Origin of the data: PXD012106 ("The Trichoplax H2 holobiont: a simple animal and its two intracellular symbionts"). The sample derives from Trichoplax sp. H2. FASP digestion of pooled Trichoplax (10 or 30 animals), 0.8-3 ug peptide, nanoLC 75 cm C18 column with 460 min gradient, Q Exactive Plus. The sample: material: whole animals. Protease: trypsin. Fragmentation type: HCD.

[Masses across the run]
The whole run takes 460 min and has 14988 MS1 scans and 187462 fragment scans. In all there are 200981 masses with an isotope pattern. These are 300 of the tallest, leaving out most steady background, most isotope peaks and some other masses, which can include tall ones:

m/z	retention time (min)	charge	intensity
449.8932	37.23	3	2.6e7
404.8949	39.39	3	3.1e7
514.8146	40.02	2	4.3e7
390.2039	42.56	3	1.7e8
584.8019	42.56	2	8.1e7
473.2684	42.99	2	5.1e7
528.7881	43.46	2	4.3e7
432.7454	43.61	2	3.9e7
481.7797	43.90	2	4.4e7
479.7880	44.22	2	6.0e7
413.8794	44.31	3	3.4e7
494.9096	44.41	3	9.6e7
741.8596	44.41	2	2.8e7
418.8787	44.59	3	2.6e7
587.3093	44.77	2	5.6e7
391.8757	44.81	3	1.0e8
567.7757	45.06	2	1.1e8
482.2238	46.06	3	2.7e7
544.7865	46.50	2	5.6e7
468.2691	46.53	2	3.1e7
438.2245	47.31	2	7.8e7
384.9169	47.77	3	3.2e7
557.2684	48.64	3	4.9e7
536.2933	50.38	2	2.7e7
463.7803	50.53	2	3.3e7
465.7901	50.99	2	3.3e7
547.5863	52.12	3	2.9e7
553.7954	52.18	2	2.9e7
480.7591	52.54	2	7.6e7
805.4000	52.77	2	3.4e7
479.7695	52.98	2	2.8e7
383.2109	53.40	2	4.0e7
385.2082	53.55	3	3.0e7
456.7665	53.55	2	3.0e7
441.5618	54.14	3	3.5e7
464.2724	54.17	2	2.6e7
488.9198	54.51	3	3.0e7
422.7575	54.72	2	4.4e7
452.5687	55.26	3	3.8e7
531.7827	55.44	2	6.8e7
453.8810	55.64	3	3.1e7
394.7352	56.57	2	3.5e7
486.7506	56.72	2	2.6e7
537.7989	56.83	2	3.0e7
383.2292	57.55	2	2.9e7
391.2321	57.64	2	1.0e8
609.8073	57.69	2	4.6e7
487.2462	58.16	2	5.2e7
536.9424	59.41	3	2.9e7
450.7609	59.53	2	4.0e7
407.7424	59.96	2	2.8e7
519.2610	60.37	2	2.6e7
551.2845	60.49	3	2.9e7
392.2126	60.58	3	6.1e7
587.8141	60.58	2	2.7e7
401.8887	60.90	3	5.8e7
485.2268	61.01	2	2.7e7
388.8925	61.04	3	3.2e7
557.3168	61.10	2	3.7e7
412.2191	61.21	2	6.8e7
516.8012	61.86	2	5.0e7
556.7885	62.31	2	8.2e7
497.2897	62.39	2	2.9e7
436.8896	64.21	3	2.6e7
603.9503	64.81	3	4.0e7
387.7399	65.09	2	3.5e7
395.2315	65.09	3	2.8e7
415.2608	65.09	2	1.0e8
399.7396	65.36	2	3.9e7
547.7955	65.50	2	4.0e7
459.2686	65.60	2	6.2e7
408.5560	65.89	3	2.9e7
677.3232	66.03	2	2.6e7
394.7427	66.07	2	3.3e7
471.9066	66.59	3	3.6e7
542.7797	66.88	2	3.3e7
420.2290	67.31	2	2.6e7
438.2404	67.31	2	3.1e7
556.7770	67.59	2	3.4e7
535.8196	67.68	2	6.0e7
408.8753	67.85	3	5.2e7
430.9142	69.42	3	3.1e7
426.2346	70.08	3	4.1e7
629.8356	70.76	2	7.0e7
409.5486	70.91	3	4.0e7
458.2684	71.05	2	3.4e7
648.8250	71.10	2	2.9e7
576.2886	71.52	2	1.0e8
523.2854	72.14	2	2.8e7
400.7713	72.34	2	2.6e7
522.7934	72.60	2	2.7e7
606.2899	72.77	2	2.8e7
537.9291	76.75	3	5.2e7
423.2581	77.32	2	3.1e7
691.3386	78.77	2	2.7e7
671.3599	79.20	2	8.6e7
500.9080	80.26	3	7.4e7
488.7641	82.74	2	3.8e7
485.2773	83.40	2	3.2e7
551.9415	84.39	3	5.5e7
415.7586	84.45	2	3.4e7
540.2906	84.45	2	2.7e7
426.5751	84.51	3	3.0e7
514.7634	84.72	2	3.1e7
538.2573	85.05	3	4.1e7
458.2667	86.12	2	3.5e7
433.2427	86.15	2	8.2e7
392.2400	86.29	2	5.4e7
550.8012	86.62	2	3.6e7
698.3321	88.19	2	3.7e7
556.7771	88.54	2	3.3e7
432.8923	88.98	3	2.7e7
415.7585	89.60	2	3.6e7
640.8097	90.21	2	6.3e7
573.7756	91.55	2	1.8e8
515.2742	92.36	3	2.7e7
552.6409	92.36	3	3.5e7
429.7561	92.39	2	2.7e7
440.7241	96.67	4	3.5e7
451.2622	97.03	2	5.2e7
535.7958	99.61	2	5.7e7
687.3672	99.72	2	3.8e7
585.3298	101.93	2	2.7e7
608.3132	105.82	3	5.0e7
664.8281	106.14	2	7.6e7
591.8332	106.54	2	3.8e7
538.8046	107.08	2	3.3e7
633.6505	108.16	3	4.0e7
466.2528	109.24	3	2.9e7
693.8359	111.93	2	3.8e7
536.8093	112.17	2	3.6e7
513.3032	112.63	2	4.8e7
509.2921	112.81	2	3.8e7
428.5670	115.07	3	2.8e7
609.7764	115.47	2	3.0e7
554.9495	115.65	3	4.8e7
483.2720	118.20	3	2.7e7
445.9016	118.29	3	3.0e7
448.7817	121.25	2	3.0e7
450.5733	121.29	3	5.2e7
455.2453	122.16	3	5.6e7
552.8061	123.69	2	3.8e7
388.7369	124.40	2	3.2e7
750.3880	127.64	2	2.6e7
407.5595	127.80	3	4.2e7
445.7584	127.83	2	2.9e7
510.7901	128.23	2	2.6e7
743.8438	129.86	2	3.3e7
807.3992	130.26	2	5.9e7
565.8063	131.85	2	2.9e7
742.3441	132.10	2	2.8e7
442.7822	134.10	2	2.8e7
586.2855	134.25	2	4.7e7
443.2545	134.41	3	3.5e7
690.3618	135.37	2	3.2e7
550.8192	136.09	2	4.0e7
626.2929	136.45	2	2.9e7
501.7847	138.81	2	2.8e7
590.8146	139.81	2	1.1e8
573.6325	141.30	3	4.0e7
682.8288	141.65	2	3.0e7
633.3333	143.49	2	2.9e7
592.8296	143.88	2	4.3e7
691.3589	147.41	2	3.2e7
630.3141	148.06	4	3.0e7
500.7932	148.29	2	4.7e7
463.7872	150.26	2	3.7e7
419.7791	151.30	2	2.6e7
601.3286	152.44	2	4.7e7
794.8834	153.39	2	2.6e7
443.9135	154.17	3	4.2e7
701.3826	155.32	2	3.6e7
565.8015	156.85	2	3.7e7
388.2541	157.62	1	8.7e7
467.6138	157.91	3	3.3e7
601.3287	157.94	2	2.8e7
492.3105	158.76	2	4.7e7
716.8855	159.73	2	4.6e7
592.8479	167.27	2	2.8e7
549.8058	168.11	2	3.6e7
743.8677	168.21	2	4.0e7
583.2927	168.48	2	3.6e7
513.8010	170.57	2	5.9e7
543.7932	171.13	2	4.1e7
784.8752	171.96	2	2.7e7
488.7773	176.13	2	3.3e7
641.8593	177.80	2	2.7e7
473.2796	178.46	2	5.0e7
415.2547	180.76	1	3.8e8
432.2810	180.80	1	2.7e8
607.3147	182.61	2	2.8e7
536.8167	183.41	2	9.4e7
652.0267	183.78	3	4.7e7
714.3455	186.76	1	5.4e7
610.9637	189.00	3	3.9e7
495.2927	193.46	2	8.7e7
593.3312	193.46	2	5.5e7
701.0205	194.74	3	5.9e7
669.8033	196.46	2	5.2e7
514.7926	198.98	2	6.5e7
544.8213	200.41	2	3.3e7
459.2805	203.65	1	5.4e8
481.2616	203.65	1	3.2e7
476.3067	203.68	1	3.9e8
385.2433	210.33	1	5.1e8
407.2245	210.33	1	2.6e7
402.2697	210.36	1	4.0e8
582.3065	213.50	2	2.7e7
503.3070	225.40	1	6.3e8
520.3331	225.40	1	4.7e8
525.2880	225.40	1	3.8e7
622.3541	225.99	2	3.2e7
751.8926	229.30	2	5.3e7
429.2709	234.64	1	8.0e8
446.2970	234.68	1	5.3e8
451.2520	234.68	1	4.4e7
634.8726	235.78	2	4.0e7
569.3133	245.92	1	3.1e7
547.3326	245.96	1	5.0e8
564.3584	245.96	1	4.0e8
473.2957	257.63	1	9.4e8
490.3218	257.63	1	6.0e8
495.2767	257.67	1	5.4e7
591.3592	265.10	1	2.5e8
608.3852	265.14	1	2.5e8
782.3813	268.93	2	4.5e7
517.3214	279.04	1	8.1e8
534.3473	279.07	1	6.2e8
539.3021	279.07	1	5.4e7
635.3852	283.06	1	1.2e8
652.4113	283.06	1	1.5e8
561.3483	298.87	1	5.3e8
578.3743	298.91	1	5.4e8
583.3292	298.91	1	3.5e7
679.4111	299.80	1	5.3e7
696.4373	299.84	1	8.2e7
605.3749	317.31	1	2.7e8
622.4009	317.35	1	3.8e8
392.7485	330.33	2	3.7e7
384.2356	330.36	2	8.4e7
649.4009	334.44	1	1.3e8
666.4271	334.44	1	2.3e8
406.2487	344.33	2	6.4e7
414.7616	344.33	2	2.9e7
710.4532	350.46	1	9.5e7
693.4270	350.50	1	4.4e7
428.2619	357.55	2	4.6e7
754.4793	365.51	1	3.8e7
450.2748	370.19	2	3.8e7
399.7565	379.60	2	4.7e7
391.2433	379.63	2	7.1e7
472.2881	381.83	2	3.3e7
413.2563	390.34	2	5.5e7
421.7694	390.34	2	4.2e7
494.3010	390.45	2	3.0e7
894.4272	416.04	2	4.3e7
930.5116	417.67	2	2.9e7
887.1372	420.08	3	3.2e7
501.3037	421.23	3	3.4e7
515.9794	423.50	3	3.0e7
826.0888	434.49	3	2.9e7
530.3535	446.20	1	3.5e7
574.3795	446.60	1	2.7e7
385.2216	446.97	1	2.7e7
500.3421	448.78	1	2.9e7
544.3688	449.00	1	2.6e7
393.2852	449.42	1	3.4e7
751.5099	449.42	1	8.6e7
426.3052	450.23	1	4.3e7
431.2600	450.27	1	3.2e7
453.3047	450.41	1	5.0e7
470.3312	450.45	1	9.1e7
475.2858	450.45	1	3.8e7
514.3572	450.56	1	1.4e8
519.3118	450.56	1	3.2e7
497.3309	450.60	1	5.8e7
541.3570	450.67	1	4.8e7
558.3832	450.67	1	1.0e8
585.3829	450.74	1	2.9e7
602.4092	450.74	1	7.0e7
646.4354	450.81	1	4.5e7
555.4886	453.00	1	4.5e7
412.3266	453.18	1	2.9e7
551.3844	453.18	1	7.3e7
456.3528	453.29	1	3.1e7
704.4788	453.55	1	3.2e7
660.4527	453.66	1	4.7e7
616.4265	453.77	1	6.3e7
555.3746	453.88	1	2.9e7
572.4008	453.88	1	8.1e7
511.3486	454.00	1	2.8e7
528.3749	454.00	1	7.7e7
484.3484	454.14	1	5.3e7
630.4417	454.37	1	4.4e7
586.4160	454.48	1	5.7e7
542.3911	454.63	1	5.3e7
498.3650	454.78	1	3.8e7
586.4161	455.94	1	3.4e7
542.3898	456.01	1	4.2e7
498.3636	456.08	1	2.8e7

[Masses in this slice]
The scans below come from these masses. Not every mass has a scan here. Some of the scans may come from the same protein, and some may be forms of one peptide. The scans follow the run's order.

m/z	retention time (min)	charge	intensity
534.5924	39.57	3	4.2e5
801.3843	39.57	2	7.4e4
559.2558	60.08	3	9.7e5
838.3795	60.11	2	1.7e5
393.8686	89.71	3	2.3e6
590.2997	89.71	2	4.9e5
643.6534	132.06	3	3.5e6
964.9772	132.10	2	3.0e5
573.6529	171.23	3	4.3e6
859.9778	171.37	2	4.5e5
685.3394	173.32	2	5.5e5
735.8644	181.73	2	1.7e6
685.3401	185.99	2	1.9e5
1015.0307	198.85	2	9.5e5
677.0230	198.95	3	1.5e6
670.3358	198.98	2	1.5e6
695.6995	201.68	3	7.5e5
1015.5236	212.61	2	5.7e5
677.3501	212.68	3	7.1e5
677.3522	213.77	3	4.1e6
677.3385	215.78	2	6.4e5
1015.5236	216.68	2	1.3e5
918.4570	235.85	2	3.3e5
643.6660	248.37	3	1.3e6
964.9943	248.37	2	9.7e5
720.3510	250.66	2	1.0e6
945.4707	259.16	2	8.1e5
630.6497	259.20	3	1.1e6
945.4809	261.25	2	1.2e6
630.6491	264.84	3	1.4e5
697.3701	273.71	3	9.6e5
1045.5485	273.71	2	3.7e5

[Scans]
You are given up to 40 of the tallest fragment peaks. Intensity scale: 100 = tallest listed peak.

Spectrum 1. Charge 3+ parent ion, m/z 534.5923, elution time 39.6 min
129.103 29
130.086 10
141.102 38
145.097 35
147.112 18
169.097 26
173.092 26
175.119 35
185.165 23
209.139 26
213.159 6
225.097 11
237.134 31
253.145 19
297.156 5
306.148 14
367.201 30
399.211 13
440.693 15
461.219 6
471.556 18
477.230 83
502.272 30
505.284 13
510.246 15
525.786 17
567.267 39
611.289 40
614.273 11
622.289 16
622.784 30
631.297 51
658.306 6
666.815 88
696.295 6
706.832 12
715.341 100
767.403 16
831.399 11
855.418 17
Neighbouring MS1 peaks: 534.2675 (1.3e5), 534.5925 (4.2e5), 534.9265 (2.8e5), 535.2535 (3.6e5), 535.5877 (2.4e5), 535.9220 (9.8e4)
Ions assigned: 141.102 (int. PA-CO), 145.097 (a2), 169.097 (int. PA), 173.092 (b2), 175.119 (y1), 253.145 (y4^2), 297.156 (int. PAQ), 367.201 (y6^2), 477.230 (y13^3), 505.284 (y4), 510.246 (y9^2), 567.267 (y10^2), 622.289 (b7-H2O), 622.784 (y11-NH3^2), 631.297 (y11^2), 658.306 (y12-NH3^2), 666.815 (y12^2), 706.832 (y13-NH3^2), 715.341 (y13^2), 831.399 (y7-NH3)
Likeliest peptide: ATPAQNGNDIDSSRR, 99%

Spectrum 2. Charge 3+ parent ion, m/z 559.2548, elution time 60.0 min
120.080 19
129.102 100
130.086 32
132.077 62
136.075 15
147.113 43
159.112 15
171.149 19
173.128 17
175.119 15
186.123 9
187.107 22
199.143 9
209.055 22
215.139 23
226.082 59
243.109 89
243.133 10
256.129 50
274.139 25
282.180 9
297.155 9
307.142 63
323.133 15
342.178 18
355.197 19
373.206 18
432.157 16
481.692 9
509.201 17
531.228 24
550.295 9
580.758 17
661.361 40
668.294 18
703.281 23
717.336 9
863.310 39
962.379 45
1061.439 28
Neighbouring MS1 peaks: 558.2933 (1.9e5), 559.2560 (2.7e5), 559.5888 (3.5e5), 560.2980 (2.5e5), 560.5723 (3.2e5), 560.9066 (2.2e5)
Ions assigned: 129.102 (y1-H2O), 130.086 (y1-NH3), 147.113 (y1), 159.112 (int. VS-CO), 171.149 (int. VV-CO), 187.107 (int. VS), 199.143 (int. VV), 226.082 (b2-NH3), 243.109 (b2), 256.129 (int. VSS-H2O), 274.139 (int. VSS), 307.142 (y2), 342.178 (b3), 373.206 (int. VSSV), 432.157 (y7^2), 481.692 (y8^2), 509.201 (y4), 531.228 (y9^2), 580.758 (y10^2), 703.281 (y6), 717.336 (y13^2), 863.310 (y7), 962.379 (y8), 1061.439 (y9)
Likeliest peptide: NQVSSVVVC[Carbamidomethyl]GHSDC[Carbamidomethyl]K, 99%

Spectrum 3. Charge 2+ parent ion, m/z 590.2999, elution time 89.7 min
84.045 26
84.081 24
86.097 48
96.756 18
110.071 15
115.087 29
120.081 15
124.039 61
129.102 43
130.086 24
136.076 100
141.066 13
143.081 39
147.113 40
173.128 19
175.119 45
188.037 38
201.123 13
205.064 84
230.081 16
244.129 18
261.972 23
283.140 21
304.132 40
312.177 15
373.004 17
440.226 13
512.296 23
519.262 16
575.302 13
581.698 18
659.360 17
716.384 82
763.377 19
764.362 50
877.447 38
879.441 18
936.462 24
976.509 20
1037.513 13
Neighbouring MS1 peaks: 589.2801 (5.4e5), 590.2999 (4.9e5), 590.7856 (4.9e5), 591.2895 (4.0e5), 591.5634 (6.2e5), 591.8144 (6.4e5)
Ions assigned: 86.097 (imm(L/I)), 110.071 (imm(H)), 115.087 (a2), 120.081 (imm(F)), 136.076 (imm(Y)), 143.081 (b2), 173.128 (int. SI-CO), 175.119 (y1), 201.123 (int. SI), 244.129 (b3), 283.140 (b4-H2O), 312.177 (y2), 440.226 (y7^2), 512.296 (y4), 519.262 (y9^2), 659.360 (y5), 716.384 (y6), 879.441 (y7), 936.462 (y8), 1037.513 (y9)
Likeliest peptide: AATGYGFSIHR, 99%
Probably co-isolated: GM[Oxidation]VLC[Carbamidomethyl]AADTVK/2 at m/z 590.79, with 147.113 (y1), 205.064 (b2), 304.132 (b3), 764.362 (y7), 877.447 (y8), 976.509 (y9)

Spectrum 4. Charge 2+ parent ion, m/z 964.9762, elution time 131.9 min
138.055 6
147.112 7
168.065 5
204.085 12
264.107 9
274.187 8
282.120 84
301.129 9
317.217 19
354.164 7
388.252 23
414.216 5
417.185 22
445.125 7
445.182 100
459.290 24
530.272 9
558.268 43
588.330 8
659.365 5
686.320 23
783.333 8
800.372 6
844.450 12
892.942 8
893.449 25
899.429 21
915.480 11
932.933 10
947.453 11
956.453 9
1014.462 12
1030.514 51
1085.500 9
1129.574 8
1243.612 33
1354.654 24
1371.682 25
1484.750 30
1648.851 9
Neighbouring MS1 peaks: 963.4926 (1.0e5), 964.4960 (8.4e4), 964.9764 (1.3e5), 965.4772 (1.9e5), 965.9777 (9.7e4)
Ions assigned: 147.112 (y1), 264.107 (b3-H2O), 282.120 (b3), 301.129 (int. HY), 317.217 (y3), 388.252 (y4), 414.216 (y10-NH3^2), 417.185 (a4), 445.182 (b4), 459.290 (y5), 530.272 (a5), 558.268 (b5), 588.330 (y6), 659.365 (y7), 686.320 (b6), 783.333 (b7-NH3), 800.372 (b7), 844.450 (y10), 892.942 (y18^2), 899.429 (b8), 915.480 (y11), 956.453 (p-NH3^2), 1014.462 (b9), 1030.514 (y12), 1085.500 (b10), 1129.574 (y13), 1243.612 (y14), 1354.654 (y15-NH3), 1371.682 (y15), 1484.750 (y16)
Likeliest peptide: SGHYIQNVDAGGAAEAAGLK, 99%

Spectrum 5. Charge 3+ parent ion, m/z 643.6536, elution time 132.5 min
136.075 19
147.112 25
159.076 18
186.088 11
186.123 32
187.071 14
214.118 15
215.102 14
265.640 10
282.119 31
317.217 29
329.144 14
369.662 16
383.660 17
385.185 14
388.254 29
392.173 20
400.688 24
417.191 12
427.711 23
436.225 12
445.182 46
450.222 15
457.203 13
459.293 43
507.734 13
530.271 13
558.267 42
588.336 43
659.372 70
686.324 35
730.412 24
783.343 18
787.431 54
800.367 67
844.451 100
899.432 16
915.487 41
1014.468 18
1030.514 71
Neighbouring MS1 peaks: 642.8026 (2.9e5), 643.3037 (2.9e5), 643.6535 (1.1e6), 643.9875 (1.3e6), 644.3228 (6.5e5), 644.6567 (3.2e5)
Same neutral mass as scan 4, at another charge. Shared peaks include scan 4's y3, y4, y5, y6, y7, y10, y11 and y12.
Ions assigned: 136.075 (imm(Y)), 147.112 (y1), 159.076 (int. DA-CO), 186.088 (int. AGG), 186.123 (int. NV-CO), 187.071 (int. DA), 214.118 (int. NV), 215.102 (int. VD), 282.119 (b3), 317.217 (y3), 329.144 (int. NVD), 388.254 (y4), 392.173 (b7-NH3^2), 400.688 (b7^2), 445.182 (b4), 450.222 (b8^2), 457.203 (int. QNVD), 459.293 (y5), 507.734 (b9^2), 530.271 (a5), 558.267 (b5), 588.336 (y6), 659.372 (y7), 686.324 (b6), 730.412 (y8), 783.343 (b7-NH3), 787.431 (y9), 800.367 (b7), 844.451 (y10), 899.432 (b8), 915.487 (y11), 1014.468 (b9), 1030.514 (y12)
Likeliest peptide: SGHYIQNVDAGGAAEAAGLK, 99%

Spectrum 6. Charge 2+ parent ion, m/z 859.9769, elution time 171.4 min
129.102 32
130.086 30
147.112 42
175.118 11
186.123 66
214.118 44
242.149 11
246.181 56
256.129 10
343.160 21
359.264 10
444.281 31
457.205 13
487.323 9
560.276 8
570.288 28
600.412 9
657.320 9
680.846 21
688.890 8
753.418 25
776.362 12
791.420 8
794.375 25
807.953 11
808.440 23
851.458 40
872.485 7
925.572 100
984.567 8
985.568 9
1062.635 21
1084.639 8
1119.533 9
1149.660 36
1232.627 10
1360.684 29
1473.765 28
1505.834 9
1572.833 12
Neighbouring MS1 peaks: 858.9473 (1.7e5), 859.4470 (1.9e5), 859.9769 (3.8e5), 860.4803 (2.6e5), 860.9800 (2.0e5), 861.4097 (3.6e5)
Ions assigned: 129.102 (y1-H2O), 130.086 (y1-NH3), 147.112 (y1), 186.123 (a2), 214.118 (b2), 242.149 (int. IQ), 246.181 (y2), 343.160 (b3), 359.264 (y3), 457.205 (b4), 487.323 (y4), 560.276 (b10^2), 570.288 (b5), 600.412 (y5), 657.320 (b6), 680.846 (b12^2), 688.890 (y12^2), 753.418 (y13^2), 776.362 (b7-H2O), 794.375 (b7), 851.458 (p-NH3^2), 925.572 (y8), 1062.635 (y9), 1119.533 (b10), 1149.660 (y10), 1232.627 (b11), 1360.684 (b12), 1473.765 (b13), 1505.834 (y13), 1572.833 (b14)
Likeliest peptide: NVENLSHPEVIQIVK, 99%

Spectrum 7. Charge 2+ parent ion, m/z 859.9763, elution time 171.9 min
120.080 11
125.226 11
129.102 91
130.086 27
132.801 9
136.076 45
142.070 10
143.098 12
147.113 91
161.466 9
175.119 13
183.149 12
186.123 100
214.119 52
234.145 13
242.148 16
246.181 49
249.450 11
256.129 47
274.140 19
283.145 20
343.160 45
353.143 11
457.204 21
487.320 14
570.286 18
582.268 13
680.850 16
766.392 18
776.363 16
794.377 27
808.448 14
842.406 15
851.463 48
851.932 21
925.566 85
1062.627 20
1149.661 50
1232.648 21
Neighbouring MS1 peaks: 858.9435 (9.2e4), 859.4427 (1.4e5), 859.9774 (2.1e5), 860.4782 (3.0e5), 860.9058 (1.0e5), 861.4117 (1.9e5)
Same precursor as scan 6. The peaks in common include scan 6's b7, b12^2, y1, y2, y4, y8, y9 and y10.
Ions assigned: 129.102 (y1-H2O), 130.086 (y1-NH3), 147.113 (y1), 186.123 (a2), 214.119 (b2), 242.148 (int. IQ), 246.181 (y2), 343.160 (b3), 457.204 (b4), 487.320 (y4), 570.286 (b5), 680.850 (b12^2), 776.363 (b7-H2O), 794.377 (b7), 851.463 (p-NH3^2), 925.566 (y8), 1062.627 (y9), 1149.661 (y10)
Likeliest peptide: NVENLSHPEVIQIVK, 99%

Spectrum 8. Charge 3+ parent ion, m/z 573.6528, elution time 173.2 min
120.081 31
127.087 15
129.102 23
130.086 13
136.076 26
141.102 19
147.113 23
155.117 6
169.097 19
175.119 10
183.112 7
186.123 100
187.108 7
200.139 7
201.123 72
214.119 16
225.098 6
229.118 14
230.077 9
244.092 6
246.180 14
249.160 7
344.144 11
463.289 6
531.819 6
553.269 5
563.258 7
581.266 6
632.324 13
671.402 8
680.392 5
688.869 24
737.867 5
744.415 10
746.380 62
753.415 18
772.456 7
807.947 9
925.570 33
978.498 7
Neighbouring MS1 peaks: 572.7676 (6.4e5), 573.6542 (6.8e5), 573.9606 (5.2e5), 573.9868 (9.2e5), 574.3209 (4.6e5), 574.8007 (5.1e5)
Same neutral mass as scan 7, in a different charge state. Recurring here: scan 7's b2, y1, y2 and y8.
Ions assigned: 129.102 (y1-H2O), 130.086 (y1-NH3), 147.113 (y1), 186.123 (a2), 214.119 (b2), 246.180 (y2), 463.289 (y8^2), 531.819 (y9^2), 680.392 (int. PEVIQI), 744.415 (y13-H2O^2), 753.415 (y13^2), 925.570 (y8)
Likeliest peptide: NVENLSHPEVIQIVK, 90%

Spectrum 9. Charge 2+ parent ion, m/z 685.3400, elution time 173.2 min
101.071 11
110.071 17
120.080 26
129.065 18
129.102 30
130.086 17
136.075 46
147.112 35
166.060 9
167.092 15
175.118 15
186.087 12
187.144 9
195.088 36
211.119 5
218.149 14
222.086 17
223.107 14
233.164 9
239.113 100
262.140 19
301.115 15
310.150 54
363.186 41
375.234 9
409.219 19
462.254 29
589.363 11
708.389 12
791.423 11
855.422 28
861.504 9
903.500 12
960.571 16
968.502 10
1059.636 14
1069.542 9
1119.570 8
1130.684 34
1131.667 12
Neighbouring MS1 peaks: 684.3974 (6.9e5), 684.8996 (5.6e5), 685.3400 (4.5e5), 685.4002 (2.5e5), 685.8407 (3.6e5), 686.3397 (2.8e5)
Ions assigned: 101.071 (a2), 120.080 (imm(F)), 129.065 (b2), 129.102 (y1-H2O), 130.086 (y1-NH3), 147.112 (y1), 186.087 (b3), 262.140 (y2), 301.115 (b4), 363.186 (y3), 462.254 (y4), 708.389 (y6), 791.423 (y7-CH4SO), 855.422 (y7), 968.502 (y8)
Likeliest peptide: AGGDTIM[Oxidation]FVVTDK, 99%

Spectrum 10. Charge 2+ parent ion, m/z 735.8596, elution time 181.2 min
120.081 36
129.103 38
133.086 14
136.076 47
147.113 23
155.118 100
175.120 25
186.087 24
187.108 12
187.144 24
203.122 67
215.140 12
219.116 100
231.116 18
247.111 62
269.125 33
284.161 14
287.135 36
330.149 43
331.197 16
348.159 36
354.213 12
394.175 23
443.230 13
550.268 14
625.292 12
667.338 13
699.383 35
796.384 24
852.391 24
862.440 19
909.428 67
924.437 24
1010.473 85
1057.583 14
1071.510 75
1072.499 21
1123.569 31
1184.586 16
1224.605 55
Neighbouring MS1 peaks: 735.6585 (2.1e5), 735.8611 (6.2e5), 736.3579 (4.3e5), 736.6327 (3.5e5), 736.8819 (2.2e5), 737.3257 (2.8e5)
Ions assigned: no ion series assigned
Likeliest peptide: no confident match

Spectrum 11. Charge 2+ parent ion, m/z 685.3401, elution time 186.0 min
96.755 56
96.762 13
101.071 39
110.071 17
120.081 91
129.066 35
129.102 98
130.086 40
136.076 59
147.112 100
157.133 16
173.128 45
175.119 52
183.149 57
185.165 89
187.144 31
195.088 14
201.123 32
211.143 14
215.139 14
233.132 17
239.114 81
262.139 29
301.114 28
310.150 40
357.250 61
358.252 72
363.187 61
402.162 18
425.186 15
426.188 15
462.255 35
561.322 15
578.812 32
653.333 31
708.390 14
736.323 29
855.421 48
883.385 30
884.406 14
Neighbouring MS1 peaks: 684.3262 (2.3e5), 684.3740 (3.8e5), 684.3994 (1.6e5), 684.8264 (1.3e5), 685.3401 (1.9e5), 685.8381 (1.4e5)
The same precursor as scan 9, but 13 min later. The peaks in common include that scan's b2, b4, y1, y2, y3, y4, y6 and y7.
Ions assigned: 101.071 (a2), 120.081 (imm(F)), 129.066 (b2), 129.102 (y1-H2O), 130.086 (y1-NH3), 147.112 (y1), 262.139 (y2), 301.114 (b4), 363.187 (y3), 402.162 (b5), 462.255 (y4), 561.322 (y5), 653.333 (p-CH4SO^2), 708.390 (y6), 855.421 (y7)
Likeliest peptide: AGGDTIM[Oxidation]FVVTDK, 99%

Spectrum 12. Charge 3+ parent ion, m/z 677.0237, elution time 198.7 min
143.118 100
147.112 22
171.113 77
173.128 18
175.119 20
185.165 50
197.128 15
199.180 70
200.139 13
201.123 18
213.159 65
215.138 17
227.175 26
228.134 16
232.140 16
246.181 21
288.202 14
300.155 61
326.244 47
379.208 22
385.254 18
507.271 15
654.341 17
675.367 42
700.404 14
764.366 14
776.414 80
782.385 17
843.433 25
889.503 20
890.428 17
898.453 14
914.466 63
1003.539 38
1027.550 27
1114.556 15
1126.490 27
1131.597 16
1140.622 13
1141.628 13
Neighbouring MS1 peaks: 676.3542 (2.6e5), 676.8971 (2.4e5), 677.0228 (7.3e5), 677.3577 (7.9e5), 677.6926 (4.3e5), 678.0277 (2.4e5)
Ions assigned: 143.118 (a2), 147.112 (y1), 171.113 (b2), 173.128 (y3^2), 197.128 (int. LT-H2O), 200.139 (int. IN-CO), 215.138 (int. LT), 228.134 (int. IN), 246.181 (y2), 300.155 (b3), 675.367 (y6), 776.414 (y7), 889.503 (y8), 898.453 (b9), 1003.539 (y9), 1131.597 (y10)
Likeliest peptide: AVEINGTNVQNLTTNDVVK, 99%

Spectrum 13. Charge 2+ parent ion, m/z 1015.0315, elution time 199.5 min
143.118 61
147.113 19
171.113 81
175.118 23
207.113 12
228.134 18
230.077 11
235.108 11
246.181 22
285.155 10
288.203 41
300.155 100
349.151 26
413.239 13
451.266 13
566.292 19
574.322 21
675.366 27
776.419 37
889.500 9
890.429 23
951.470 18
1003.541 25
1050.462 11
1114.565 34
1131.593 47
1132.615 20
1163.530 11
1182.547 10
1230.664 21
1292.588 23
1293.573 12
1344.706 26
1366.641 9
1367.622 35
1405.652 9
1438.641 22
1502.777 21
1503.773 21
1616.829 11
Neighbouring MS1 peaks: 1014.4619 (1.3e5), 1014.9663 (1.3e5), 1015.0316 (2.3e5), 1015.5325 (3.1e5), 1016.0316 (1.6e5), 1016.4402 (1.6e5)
Same neutral mass as scan 12, in a different charge state. Shared peaks include that scan's b3, y1, y2, y6, y7, y8, y9 and y10.
Ions assigned: 143.118 (a2), 147.113 (y1), 171.113 (b2), 228.134 (int. IN), 230.077 (int. ND), 246.181 (y2), 285.155 (int. ING), 300.155 (b3), 413.239 (b4), 566.292 (b6-H2O), 574.322 (y5), 675.366 (y6), 776.419 (y7), 889.500 (y8), 1003.541 (y9), 1114.565 (y10-NH3), 1131.593 (y10), 1230.664 (y11), 1344.706 (y12), 1502.777 (y14), 1503.773 (y14 iso1), 1616.829 (y15)
Likeliest peptide: AVEINGTNVQNLTTNDVVK, 99%

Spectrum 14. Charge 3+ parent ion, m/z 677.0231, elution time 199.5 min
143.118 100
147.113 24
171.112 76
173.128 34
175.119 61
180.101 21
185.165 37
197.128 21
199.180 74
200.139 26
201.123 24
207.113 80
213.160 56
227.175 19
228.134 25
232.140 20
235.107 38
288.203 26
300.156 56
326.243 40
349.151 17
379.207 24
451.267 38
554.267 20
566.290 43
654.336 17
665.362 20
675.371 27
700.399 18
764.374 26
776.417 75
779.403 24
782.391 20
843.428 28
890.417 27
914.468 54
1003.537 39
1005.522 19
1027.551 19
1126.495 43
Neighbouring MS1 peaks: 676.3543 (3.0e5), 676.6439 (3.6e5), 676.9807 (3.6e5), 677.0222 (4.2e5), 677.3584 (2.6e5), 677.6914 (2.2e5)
The same neutral mass as scan 13, in a different charge state and at about the same time. The peaks in common include scan 13's b2, b3, y1, y6, y7 and y9.
Ions assigned: 143.118 (a2), 147.113 (y1), 171.112 (b2), 173.128 (y3^2), 300.156 (b3), 566.290 (b6-H2O), 675.371 (y6), 776.417 (y7), 1003.537 (y9)
Likeliest peptide: AVEINGTNVQNLTTNDVVK, 90%

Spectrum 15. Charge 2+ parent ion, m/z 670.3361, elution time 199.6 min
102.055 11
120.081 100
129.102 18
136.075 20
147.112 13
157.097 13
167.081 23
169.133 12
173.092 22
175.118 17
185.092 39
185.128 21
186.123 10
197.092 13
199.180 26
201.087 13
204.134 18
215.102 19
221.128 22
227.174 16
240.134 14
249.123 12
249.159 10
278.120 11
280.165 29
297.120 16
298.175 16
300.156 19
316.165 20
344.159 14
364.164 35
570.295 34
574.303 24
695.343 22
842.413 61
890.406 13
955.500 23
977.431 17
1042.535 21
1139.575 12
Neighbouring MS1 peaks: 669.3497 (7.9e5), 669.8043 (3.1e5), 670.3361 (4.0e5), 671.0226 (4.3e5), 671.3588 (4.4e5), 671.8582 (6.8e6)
Ions assigned: 102.055 (imm(E)), 120.081 (imm(F)), 173.092 (a2), 175.118 (y1), 201.087 (b2), 280.165 (int. PSI-H2O), 298.175 (int. PSI), 316.165 (y3-NH3), 570.295 (y10^2), 695.343 (y6), 842.413 (y7), 955.500 (y8), 1042.535 (y9), 1139.575 (y10)
Likeliest peptide: AEPSIFTFNGTR, 99%

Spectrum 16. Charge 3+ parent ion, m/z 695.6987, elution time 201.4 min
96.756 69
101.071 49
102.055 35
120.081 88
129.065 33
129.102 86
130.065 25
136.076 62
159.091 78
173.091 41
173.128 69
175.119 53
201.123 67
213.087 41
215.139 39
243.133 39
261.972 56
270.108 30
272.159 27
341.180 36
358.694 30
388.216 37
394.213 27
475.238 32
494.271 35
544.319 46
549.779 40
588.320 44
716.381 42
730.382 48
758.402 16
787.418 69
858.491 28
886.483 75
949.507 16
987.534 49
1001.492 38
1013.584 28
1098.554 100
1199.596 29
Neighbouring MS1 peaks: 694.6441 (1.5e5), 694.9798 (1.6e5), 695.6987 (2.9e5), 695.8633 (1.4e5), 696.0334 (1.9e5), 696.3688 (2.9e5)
Ions assigned: 101.071 (imm(Q)), 120.081 (imm(F)), 129.065 (int. AG), 173.128 (int. VT-CO), 175.119 (y1), 201.123 (int. VT), 213.087 (int. PD), 270.108 (int. PDG), 272.159 (int. AVT), 358.694 (b6^2), 394.213 (b7^2), 475.238 (b4), 494.271 (b9^2), 544.319 (y5), 549.779 (y11^2), 588.320 (b5), 716.381 (b6), 730.382 (y7), 787.418 (b7), 858.491 (a8), 886.483 (b8), 987.534 (b9), 1001.492 (y10), 1098.554 (y11)
Likeliest peptide: RGNFIQAVTPDGVADQAGLR, 99%

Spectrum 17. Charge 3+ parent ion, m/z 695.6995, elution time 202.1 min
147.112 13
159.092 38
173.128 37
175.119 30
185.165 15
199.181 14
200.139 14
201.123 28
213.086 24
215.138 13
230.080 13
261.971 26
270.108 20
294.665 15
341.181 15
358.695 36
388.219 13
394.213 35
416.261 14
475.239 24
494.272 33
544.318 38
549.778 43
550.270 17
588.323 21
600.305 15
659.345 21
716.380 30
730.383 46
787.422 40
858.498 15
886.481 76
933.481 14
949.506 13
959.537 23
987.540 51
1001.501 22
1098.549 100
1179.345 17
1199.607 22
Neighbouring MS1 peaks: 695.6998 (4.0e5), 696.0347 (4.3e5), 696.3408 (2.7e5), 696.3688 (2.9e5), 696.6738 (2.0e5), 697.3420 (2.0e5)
Same precursor as scan 16. Shared peaks include that scan's b9, b9^2, y1, y5, y7, y10, y11 and y11^2.
Ions assigned: 173.128 (int. VT-CO), 175.119 (y1), 201.123 (int. VT), 213.086 (int. PD), 270.108 (int. PDG), 294.665 (b5^2), 358.695 (b6^2), 394.213 (b7^2), 416.261 (y4), 475.239 (b4), 494.272 (b9^2), 544.318 (y5), 549.778 (y11^2), 588.323 (b5), 600.305 (b11^2), 659.345 (y6), 716.380 (b6), 730.383 (y7), 787.422 (b7), 886.481 (b8), 959.537 (a9), 987.540 (b9), 1001.501 (y10), 1098.549 (y11), 1199.607 (b11)
Likeliest peptide: RGNFIQAVTPDGVADQAGLR, 99%

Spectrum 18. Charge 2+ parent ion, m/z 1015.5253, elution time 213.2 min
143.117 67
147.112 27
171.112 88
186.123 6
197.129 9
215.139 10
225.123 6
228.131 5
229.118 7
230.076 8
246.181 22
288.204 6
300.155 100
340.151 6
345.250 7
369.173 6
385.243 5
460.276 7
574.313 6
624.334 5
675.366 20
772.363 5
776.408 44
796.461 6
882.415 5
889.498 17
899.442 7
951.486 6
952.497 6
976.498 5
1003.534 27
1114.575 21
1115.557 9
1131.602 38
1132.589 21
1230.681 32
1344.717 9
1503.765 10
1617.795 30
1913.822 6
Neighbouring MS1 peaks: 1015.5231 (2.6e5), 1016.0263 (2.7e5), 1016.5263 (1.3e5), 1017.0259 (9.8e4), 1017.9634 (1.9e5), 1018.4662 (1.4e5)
Against scan 12, the neutral mass is about 0.99 Da heavier. Recurring here: that scan's b3, y1, y2, y6, y7, y8, y9 and y10. Shifted by that mass: that scan's b9 to 899.442.
Ions assigned: 143.117 (a2), 147.112 (y1), 171.112 (b2), 197.129 (int. LT-H2O), 215.139 (int. LT), 228.131 (int. VQ), 229.118 (int. VE), 230.076 (int. ND), 246.181 (y2), 300.155 (b3), 345.250 (y3), 460.276 (y4), 574.313 (y5), 675.366 (y6), 776.408 (y7), 882.415 (b9-NH3), 889.498 (y8), 899.442 (b9), 1003.534 (y9), 1114.575 (y10-NH3), 1131.602 (y10), 1230.681 (y11), 1344.717 (y12), 1617.795 (y15)
Likeliest peptide: AVEIN[Deamidated]GTNVQNLTTNDVVK, 90%

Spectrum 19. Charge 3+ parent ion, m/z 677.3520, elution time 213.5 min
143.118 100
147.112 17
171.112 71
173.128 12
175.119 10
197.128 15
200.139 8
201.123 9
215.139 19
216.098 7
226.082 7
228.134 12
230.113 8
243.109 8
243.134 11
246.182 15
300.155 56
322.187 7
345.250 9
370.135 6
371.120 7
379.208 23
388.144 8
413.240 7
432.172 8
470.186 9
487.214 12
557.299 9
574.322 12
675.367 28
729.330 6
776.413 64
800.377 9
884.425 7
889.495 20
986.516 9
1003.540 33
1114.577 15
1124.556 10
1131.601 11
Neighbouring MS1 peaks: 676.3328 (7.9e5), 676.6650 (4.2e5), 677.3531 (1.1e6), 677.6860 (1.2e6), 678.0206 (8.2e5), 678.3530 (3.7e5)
Same neutral mass as scan 18, at another charge and at about the same time. Recurring here: scan 18's y2, y3, y5, y6, y7, y8, y9 and y10.
Ions assigned: 143.118 (a2), 147.112 (y1), 171.112 (b2), 173.128 (y3^2), 197.128 (int. LT-H2O), 200.139 (int. VQ-CO), 215.139 (int. LT), 216.098 (int. TN), 228.134 (int. VQ), 243.109 (int. QN), 243.134 (int. EI), 246.182 (y2), 300.155 (b3), 345.250 (y3), 388.144 (int. N[Deamidated]GTN), 413.240 (b4), 432.172 (int. TTND), 574.322 (y5), 675.367 (y6), 776.413 (y7), 800.377 (b8), 889.495 (y8), 986.516 (y9-NH3), 1003.540 (y9), 1114.577 (y10-NH3), 1131.601 (y10)
Likeliest peptide: AVEIN[Deamidated]GTNVQNLTTNDVVK, 75% / AVEINGTN[Deamidated]VQNLTTNDVVK, 20%
The peaks do not settle the modification site.

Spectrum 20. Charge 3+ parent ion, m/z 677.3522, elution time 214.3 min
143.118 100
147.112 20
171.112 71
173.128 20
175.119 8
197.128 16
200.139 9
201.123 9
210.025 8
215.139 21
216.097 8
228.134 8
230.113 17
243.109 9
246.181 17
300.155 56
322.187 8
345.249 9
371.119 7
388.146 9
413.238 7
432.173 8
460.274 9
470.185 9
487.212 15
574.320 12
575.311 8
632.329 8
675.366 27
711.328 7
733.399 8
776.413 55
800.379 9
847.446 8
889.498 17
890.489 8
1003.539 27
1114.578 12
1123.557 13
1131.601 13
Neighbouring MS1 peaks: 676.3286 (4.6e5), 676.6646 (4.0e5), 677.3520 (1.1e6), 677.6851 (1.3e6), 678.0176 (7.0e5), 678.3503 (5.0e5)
The same neutral mass as scan 18, in a different charge state. Recurring here: scan 18's y3, y4, y5, y6, y7, y8, y9 and y10.
Ions assigned: 143.118 (a2), 147.112 (y1), 171.112 (b2), 173.128 (y3^2), 197.128 (int. LT-H2O), 200.139 (int. VQ-CO), 215.139 (int. LT), 216.097 (int. TN), 228.134 (int. VQ), 243.109 (int. QN), 246.181 (y2), 300.155 (b3), 345.249 (y3), 388.146 (int. N[Deamidated]GTN), 413.238 (b4), 432.173 (int. TTND), 460.274 (y4), 574.320 (y5), 675.366 (y6), 776.413 (y7), 800.379 (b8), 889.498 (y8), 1003.539 (y9), 1114.578 (y10-NH3), 1131.601 (y10)
Likeliest peptide: AVEIN[Deamidated]GTNVQNLTTNDVVK, 80% / AVEINGTN[Deamidated]VQNLTTNDVVK, 15%
The peaks do not settle the modification site.

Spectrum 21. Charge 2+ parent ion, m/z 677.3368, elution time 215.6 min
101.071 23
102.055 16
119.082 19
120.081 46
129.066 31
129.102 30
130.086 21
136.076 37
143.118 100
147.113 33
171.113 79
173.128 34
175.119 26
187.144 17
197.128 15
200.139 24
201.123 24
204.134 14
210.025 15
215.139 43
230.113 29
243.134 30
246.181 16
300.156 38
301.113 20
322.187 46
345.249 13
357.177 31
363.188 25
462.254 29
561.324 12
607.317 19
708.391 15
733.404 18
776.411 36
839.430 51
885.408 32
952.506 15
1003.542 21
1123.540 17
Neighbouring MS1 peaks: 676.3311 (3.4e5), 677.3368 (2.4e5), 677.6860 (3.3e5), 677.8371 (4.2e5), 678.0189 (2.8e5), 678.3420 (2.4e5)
Compared with scan 9, the neutral mass is about 16.01 Da lighter. Shared peaks include scan 9's b2, b4, y1, y3, y4 and y6. Shifted by that mass: scan 9's y7 to 839.430, y8 to 952.506.
Ions assigned: 101.071 (a2), 120.081 (imm(F)), 129.066 (b2), 129.102 (y1-H2O), 130.086 (y1-NH3), 147.113 (y1), 301.113 (b4), 363.188 (y3), 462.254 (y4), 561.324 (y5), 708.391 (y6), 839.430 (y7), 952.506 (y8)
Likeliest peptide: AGGDTIMFVVTDK, 99%

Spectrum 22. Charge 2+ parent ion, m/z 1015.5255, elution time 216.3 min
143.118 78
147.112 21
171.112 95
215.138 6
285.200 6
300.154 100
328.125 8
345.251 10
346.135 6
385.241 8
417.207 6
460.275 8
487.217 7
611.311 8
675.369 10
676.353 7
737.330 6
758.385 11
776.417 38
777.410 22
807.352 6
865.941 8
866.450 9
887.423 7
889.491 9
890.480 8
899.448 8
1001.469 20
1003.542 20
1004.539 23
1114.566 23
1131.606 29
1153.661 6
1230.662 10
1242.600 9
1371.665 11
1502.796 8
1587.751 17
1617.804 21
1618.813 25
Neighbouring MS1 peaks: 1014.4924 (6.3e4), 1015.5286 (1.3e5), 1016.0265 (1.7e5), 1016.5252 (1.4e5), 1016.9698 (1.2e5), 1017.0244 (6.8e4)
Same precursor as scan 18, but 3 min later. Shared peaks include that scan's y4, y6, y7, y8, y9, y10, y11 and y15.
Ions assigned: 143.118 (a2), 147.112 (y1), 171.112 (b2), 215.138 (int. LT), 300.154 (b3), 345.251 (y3), 460.275 (y4), 675.369 (y6), 776.417 (y7), 865.941 (y16^2), 866.450 (y16^2 iso1), 889.491 (y8), 899.448 (b9), 1003.542 (y9), 1004.539 (y9 iso1), 1114.566 (y10-NH3), 1131.606 (y10), 1230.662 (y11), 1502.796 (y14), 1617.804 (y15), 1618.813 (y15 iso1)
Likeliest peptide: AVEIN[Deamidated]GTNVQNLTTNDVVK, 98%

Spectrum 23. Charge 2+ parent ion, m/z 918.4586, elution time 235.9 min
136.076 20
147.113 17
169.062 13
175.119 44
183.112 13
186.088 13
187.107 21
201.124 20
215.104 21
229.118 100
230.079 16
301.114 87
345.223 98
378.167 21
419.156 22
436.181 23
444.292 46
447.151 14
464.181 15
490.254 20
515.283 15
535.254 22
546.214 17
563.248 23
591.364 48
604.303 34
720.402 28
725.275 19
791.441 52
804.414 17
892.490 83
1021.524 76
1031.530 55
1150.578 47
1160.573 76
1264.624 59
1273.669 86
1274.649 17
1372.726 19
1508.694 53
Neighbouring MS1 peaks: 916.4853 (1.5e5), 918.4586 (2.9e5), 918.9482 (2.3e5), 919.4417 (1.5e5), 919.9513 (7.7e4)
Ions assigned: 136.076 (imm(Y)), 147.113 (y1), 169.062 (b2-NH3), 186.088 (b2), 301.114 (b3), 378.167 (int. DYV), 436.181 (a4), 447.151 (b4-NH3), 464.181 (b4), 490.254 (y4), 535.254 (a5), 546.214 (b5-NH3), 563.248 (b5), 604.303 (y5), 804.414 (y7), 1031.530 (y9), 1160.573 (y10), 1273.669 (y11), 1372.726 (y12)
Likeliest peptide: ANDYVIEINSINVEDK, 99%
Probably co-isolated: IDVDENEETAEFVGIR/2 at m/z 918.44, with 175.119 (y1), 229.118 (b2), 345.223 (y3), 444.292 (y4), 591.364 (y5), 720.402 (y6), 791.441 (y7), 892.490 (y8), 1150.578 (y10), 1264.624 (y11), 1508.694 (y13)

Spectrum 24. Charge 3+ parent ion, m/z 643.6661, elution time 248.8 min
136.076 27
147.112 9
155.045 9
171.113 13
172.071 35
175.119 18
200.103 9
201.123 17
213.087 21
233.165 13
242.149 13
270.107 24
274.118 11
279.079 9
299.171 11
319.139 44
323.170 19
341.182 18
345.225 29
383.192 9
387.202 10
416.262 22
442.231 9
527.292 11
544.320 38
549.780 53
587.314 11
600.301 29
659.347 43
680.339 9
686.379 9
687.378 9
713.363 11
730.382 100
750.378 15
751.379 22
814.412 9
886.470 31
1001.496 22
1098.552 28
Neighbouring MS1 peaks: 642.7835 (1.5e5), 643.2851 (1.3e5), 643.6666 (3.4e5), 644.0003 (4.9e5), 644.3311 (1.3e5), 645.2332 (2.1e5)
Against scan 16, this peptide measures about 156.10 Da lighter. Recurring here: scan 16's y1, y5, y10, y11 and y11^2. Shifted by that mass: scan 16's b4 to 319.139 (b3 here), b8 to 730.382 (b7 here).
Ions assigned: 155.045 (b2-NH3), 171.113 (int. AV), 172.071 (b2), 175.119 (y1), 200.103 (int. QA), 201.123 (int. VT), 213.087 (int. PD), 242.149 (int. IQ), 270.107 (int. PDG), 299.171 (int. QAV), 319.139 (b3), 345.225 (y3), 416.262 (y4), 527.292 (y5-NH3), 544.320 (y5), 549.780 (y11^2), 600.301 (y12^2), 659.347 (y6), 713.363 (b7-NH3), 730.382 (b7), 814.412 (b8-NH3), 886.470 (y9), 1001.496 (y10), 1098.552 (y11)
Likeliest peptide: GNFIQAVTPDGVADQAGLR, 99%

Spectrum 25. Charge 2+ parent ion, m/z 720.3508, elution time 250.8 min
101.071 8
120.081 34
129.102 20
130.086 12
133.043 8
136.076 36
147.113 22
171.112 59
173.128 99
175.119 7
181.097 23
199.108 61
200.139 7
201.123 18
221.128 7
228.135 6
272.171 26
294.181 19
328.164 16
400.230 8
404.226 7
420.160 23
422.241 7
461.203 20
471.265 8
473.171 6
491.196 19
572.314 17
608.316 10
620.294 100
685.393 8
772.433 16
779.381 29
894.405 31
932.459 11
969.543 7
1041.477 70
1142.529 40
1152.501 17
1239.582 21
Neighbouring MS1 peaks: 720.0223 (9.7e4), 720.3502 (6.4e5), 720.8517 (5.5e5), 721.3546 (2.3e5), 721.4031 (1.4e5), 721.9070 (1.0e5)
Ions assigned: 101.071 (imm(Q)), 120.081 (imm(F)), 129.102 (y1-H2O), 130.086 (y1-NH3), 147.113 (y1), 171.112 (int. PT-CO), 173.128 (a2), 181.097 (int. PT-H2O), 199.108 (int. PT), 201.123 (b2), 294.181 (y2), 404.226 (y3-H2O), 422.241 (y3), 461.203 (int. PTFD), 608.316 (y4), 620.294 (y10^2), 779.381 (y6), 894.405 (y7), 1041.477 (y8), 1142.529 (y9), 1239.582 (y10)
Likeliest peptide: SLPTFDGNWQFK, 99%

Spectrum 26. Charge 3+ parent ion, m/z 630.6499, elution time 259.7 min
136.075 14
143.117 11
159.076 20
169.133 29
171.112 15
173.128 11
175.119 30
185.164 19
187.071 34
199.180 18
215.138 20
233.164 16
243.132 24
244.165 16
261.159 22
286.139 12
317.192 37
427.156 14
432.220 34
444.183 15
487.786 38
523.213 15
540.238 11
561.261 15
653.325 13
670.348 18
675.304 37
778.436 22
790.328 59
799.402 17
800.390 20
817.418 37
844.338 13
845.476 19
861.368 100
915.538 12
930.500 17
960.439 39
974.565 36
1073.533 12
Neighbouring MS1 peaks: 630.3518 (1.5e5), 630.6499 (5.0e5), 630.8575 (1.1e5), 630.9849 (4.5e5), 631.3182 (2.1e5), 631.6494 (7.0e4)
Ions assigned: 143.117 (int. VA-CO), 159.076 (int. AD-CO), 171.112 (int. VA), 175.119 (y1), 187.071 (int. AD), 233.164 (int. LF-CO), 261.159 (int. LF), 286.139 (int. VAD), 317.192 (y3), 427.156 (b5-NH3), 432.220 (y4), 444.183 (b5), 540.238 (b6-NH3), 561.261 (y5), 653.325 (b7-NH3), 670.348 (b7), 675.304 (y6), 790.328 (y7), 799.402 (b8-H2O), 800.390 (b8-NH3), 817.418 (b8), 844.338 (y8-NH3), 861.368 (y8), 930.500 (b9), 960.439 (y9)
Likeliest peptide: SGGNQILFLVADNEDAAR, 99%

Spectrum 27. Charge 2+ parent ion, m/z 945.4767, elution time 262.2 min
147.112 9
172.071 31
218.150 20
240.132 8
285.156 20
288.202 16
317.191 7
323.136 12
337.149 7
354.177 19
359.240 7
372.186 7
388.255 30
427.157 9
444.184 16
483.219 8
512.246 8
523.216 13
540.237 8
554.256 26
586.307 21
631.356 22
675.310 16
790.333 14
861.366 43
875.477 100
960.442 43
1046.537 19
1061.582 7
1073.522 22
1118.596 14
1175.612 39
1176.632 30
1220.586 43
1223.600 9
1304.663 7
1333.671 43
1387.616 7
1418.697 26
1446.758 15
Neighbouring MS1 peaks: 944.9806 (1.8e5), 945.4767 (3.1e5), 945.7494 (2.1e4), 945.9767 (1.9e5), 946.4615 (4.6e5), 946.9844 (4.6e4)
Same neutral mass as scan 26, in a different charge state, but 2 min later. Shared peaks include scan 26's b5, y3, y6, y7, y8 and y9.
Ions assigned: 317.191 (y3), 427.157 (b5-NH3), 444.184 (b5), 540.237 (b6-NH3), 675.310 (y6), 790.333 (y7), 861.366 (y8), 960.442 (y9), 1073.522 (y10), 1220.586 (y11), 1333.671 (y12), 1446.758 (y13)
Likeliest peptide: SGGNQILFLVADNEDAAR, 90%
Probably co-isolated: GNLSVNEGGSVPFGWGIAK/2 at m/z 944.98, with 147.112 (y1), 172.071 (b2), 218.150 (y2), 285.156 (b3), 372.186 (b4), 388.255 (y4), 631.356 (y6), 875.477 (y8), 1061.582 (y10), 1118.596 (y11), 1304.663 (y13), 1418.697 (y14)

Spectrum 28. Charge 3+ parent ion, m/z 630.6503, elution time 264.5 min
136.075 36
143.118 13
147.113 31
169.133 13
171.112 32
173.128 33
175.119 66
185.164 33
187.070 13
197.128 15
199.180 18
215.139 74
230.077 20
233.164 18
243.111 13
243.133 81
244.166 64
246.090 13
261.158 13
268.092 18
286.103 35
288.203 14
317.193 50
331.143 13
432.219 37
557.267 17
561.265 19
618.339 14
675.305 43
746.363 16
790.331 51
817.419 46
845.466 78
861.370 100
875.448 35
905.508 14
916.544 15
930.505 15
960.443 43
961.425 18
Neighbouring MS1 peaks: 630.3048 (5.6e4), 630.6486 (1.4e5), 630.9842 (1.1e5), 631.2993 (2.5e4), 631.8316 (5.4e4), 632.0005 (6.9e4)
The same precursor as scan 26, but 5 min later. Shared peaks include that scan's y1, y3, y4, y5, y6, y7, y8 and y9.
Ions assigned: 175.119 (y1), 317.193 (y3), 432.219 (y4), 557.267 (b6), 561.265 (y5), 675.305 (y6), 790.331 (y7), 817.419 (b8), 861.370 (y8), 930.505 (b9), 960.443 (y9)
Likeliest peptide: SGGNQILFLVADNEDAAR, 99%

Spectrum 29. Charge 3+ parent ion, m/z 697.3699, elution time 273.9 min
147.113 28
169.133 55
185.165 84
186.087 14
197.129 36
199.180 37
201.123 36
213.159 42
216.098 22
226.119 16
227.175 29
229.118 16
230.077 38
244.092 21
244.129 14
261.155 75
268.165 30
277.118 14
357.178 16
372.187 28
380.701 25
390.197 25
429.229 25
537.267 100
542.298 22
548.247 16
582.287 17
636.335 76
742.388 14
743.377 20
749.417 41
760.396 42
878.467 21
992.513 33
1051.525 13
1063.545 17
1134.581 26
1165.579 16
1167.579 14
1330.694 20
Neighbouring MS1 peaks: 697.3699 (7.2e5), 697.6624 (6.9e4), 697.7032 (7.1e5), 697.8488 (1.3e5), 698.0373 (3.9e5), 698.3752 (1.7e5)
Ions assigned: 147.113 (y1), 169.133 (int. PV-CO), 185.165 (a2), 186.087 (int. AN), 197.129 (int. PV), 213.159 (b2), 216.098 (int. TN), 244.092 (int. NE), 244.129 (y2-NH3), 261.155 (y2), 268.165 (int. APV), 277.118 (int. FE), 357.178 (int. NEL), 372.187 (y3-H2O), 390.197 (y3), 537.267 (y4), 542.298 (b5), 582.287 (int. PVAANE), 636.335 (y5), 742.388 (b7-H2O), 743.377 (b7-NH3), 749.417 (y6), 760.396 (b7), 878.467 (y7), 992.513 (y8), 1063.545 (y9), 1134.581 (y10), 1330.694 (y12)
Likeliest peptide: VITNNFAPVAANELVFENK, 99%

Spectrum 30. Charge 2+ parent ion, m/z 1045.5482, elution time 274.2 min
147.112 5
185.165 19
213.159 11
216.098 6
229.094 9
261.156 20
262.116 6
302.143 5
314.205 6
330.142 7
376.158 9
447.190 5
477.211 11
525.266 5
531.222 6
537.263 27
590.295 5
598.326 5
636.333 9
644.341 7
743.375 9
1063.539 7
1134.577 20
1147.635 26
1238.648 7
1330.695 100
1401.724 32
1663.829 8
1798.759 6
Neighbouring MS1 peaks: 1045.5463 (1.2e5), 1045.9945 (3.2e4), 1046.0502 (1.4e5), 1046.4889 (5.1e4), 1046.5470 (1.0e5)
The same neutral mass as scan 29, at another charge and at about the same time. The peaks in common include scan 29's b2, y1, y2, y4, y5, y9, y10 and y12.
Ions assigned: 147.112 (y1), 185.165 (a2), 213.159 (b2), 216.098 (int. TN), 229.094 (int. NN), 261.156 (y2), 262.116 (int. NF), 314.205 (b3), 330.142 (int. TNN), 376.158 (int. NNF), 477.211 (int. TNNF), 525.266 (b5-NH3), 537.263 (y4), 636.333 (y5), 743.375 (b7-NH3), 1063.539 (y9), 1134.577 (y10), 1330.695 (y12), 1401.724 (y13)
Likeliest peptide: VITNNFAPVAANELVFENK, 99%

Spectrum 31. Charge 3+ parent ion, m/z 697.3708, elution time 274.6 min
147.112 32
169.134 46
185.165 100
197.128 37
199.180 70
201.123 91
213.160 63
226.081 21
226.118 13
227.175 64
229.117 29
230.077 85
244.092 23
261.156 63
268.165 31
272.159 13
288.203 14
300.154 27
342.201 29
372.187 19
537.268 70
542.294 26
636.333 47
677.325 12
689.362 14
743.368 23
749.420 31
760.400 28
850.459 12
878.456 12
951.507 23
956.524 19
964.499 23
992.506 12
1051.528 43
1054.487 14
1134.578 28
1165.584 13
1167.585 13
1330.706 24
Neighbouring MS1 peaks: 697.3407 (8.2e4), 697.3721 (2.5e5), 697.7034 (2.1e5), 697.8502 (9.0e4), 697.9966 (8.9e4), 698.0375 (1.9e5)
The same precursor as scan 29. Recurring here: that scan's y2, y4, y5, y6, y7, y8, y10 and y12.
Ions assigned: 147.112 (y1), 169.134 (int. PV-CO), 185.165 (a2), 197.128 (int. PV), 213.160 (b2), 226.081 (int. NE-H2O), 244.092 (int. NE), 261.156 (y2), 268.165 (int. APV), 342.201 (int. ELV), 372.187 (y3-H2O), 537.268 (y4), 542.294 (b5), 636.333 (y5), 689.362 (b6), 743.368 (b7-NH3), 749.420 (y6), 760.400 (b7), 878.456 (y7), 956.524 (b9), 992.506 (y8), 1134.578 (y10), 1330.706 (y12)
Likeliest peptide: VITNNFAPVAANELVFENK, 99%

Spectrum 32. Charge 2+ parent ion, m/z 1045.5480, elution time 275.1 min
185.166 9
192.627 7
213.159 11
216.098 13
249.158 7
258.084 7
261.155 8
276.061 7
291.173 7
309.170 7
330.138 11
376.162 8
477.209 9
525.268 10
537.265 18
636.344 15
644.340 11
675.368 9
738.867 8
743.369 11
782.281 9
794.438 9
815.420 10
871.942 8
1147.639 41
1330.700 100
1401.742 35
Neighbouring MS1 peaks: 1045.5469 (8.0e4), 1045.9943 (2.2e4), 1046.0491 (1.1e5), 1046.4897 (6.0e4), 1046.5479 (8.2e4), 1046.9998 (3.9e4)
Same precursor as scan 30. Shared peaks include that scan's b2, y2, y4, y5, y12 and y13.
Ions assigned: 185.166 (a2), 213.159 (b2), 216.098 (int. TN), 261.155 (y2), 330.138 (int. TNN), 376.162 (int. NNF), 477.209 (int. TNNF), 525.268 (b5-NH3), 537.265 (y4), 636.344 (y5), 743.369 (b7-NH3), 1330.700 (y12), 1401.742 (y13)
Likeliest peptide: VITNNFAPVAANELVFENK, 90%

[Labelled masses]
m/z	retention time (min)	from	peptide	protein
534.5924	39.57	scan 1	ATPAQNGNDIDSSRR	PDZ domain-containing protein (B3RLQ2)
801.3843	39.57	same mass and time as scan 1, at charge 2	ATPAQNGNDIDSSRR	PDZ domain-containing protein (B3RLQ2)
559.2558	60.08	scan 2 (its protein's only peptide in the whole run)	NQVSSVVVC[Carbamidomethyl]GHSDC[Carbamidomethyl]K	Carbonic anhydrase (B3S5Y1) (rests on one peptide)
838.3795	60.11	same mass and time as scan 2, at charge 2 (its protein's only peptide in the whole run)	NQVSSVVVC[Carbamidomethyl]GHSDC[Carbamidomethyl]K	Carbonic anhydrase (B3S5Y1) (rests on one peptide)
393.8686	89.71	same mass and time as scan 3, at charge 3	AATGYGFSIHR	PDZ domain-containing protein (B3RLQ2)
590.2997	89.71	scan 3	AATGYGFSIHR	PDZ domain-containing protein (B3RLQ2)
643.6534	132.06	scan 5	SGHYIQNVDAGGAAEAAGLK	PDZ domain-containing protein (B3RLQ2)
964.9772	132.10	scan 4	SGHYIQNVDAGGAAEAAGLK	PDZ domain-containing protein (B3RLQ2)
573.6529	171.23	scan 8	NVENLSHPEVIQIVK	PDZ domain-containing protein (B3RLQ2)
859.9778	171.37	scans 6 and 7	NVENLSHPEVIQIVK	PDZ domain-containing protein (B3RLQ2)
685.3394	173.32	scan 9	AGGDTIM[Oxidation]FVVTDK	PDZ domain-containing protein (B3RLQ2)
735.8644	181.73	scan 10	unlabelled	-
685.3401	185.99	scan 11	AGGDTIM[Oxidation]FVVTDK	PDZ domain-containing protein (B3RLQ2)
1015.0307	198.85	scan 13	AVEINGTNVQNLTTNDVVK	PDZ domain-containing protein (B3RLQ2)
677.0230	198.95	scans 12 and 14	AVEINGTNVQNLTTNDVVK	PDZ domain-containing protein (B3RLQ2)
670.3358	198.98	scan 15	AEPSIFTFNGTR	PDZ domain-containing protein (B3RLQ2)
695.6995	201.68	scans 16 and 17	RGNFIQAVTPDGVADQAGLR	PDZ domain-containing protein (B3RLQ2)
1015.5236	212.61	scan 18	AVEIN[Deamidated]GTNVQNLTTNDVVK	PDZ domain-containing protein (B3RLQ2)
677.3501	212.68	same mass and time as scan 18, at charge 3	AVEIN[Deamidated]GTNVQNLTTNDVVK	PDZ domain-containing protein (B3RLQ2)
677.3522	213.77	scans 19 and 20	AVEIN[Deamidated]GTNVQNLTTNDVVK (site uncertain)	PDZ domain-containing protein (B3RLQ2)
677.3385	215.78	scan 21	AGGDTIMFVVTDK	PDZ domain-containing protein (B3RLQ2)
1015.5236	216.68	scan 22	AVEIN[Deamidated]GTNVQNLTTNDVVK	PDZ domain-containing protein (B3RLQ2)
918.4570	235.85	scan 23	ANDYVIEINSINVEDK	PDZ domain-containing protein (B3RLQ2)
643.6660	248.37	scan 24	GNFIQAVTPDGVADQAGLR	PDZ domain-containing protein (B3RLQ2)
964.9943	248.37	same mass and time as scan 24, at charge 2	GNFIQAVTPDGVADQAGLR	PDZ domain-containing protein (B3RLQ2)
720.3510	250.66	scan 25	SLPTFDGNWQFK	PDZ domain-containing protein (B3RLQ2)
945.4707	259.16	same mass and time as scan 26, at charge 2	SGGNQILFLVADNEDAAR	PDZ domain-containing protein (B3RLQ2)
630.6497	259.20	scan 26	SGGNQILFLVADNEDAAR	PDZ domain-containing protein (B3RLQ2)
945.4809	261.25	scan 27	SGGNQILFLVADNEDAAR	PDZ domain-containing protein (B3RLQ2)
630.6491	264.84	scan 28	SGGNQILFLVADNEDAAR	PDZ domain-containing protein (B3RLQ2)
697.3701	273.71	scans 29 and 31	VITNNFAPVAANELVFENK	PDZ domain-containing protein (B3RLQ2)
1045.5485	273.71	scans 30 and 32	VITNNFAPVAANELVFENK	PDZ domain-containing protein (B3RLQ2)

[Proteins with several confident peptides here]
- Scans 1, 3, 4, 5, 6, 7, 8, 9, 11, 12, 13, 14, 15, 16, 17, 18, 19, 20, 21, 22, 23, 24, 25, 26, 27, 28, 29, 30, 31 and 32: 13 peptides of PDZ domain-containing protein (TRIADDRAFT_52081, B3RLQ2, Trichoplax adhaerens). These scans cover residues 16-26, 31-66, 77-94, 169-187, 220-231, 383-397, 419-438, 450-477, 485-503 and 513-524 of its 531 residues.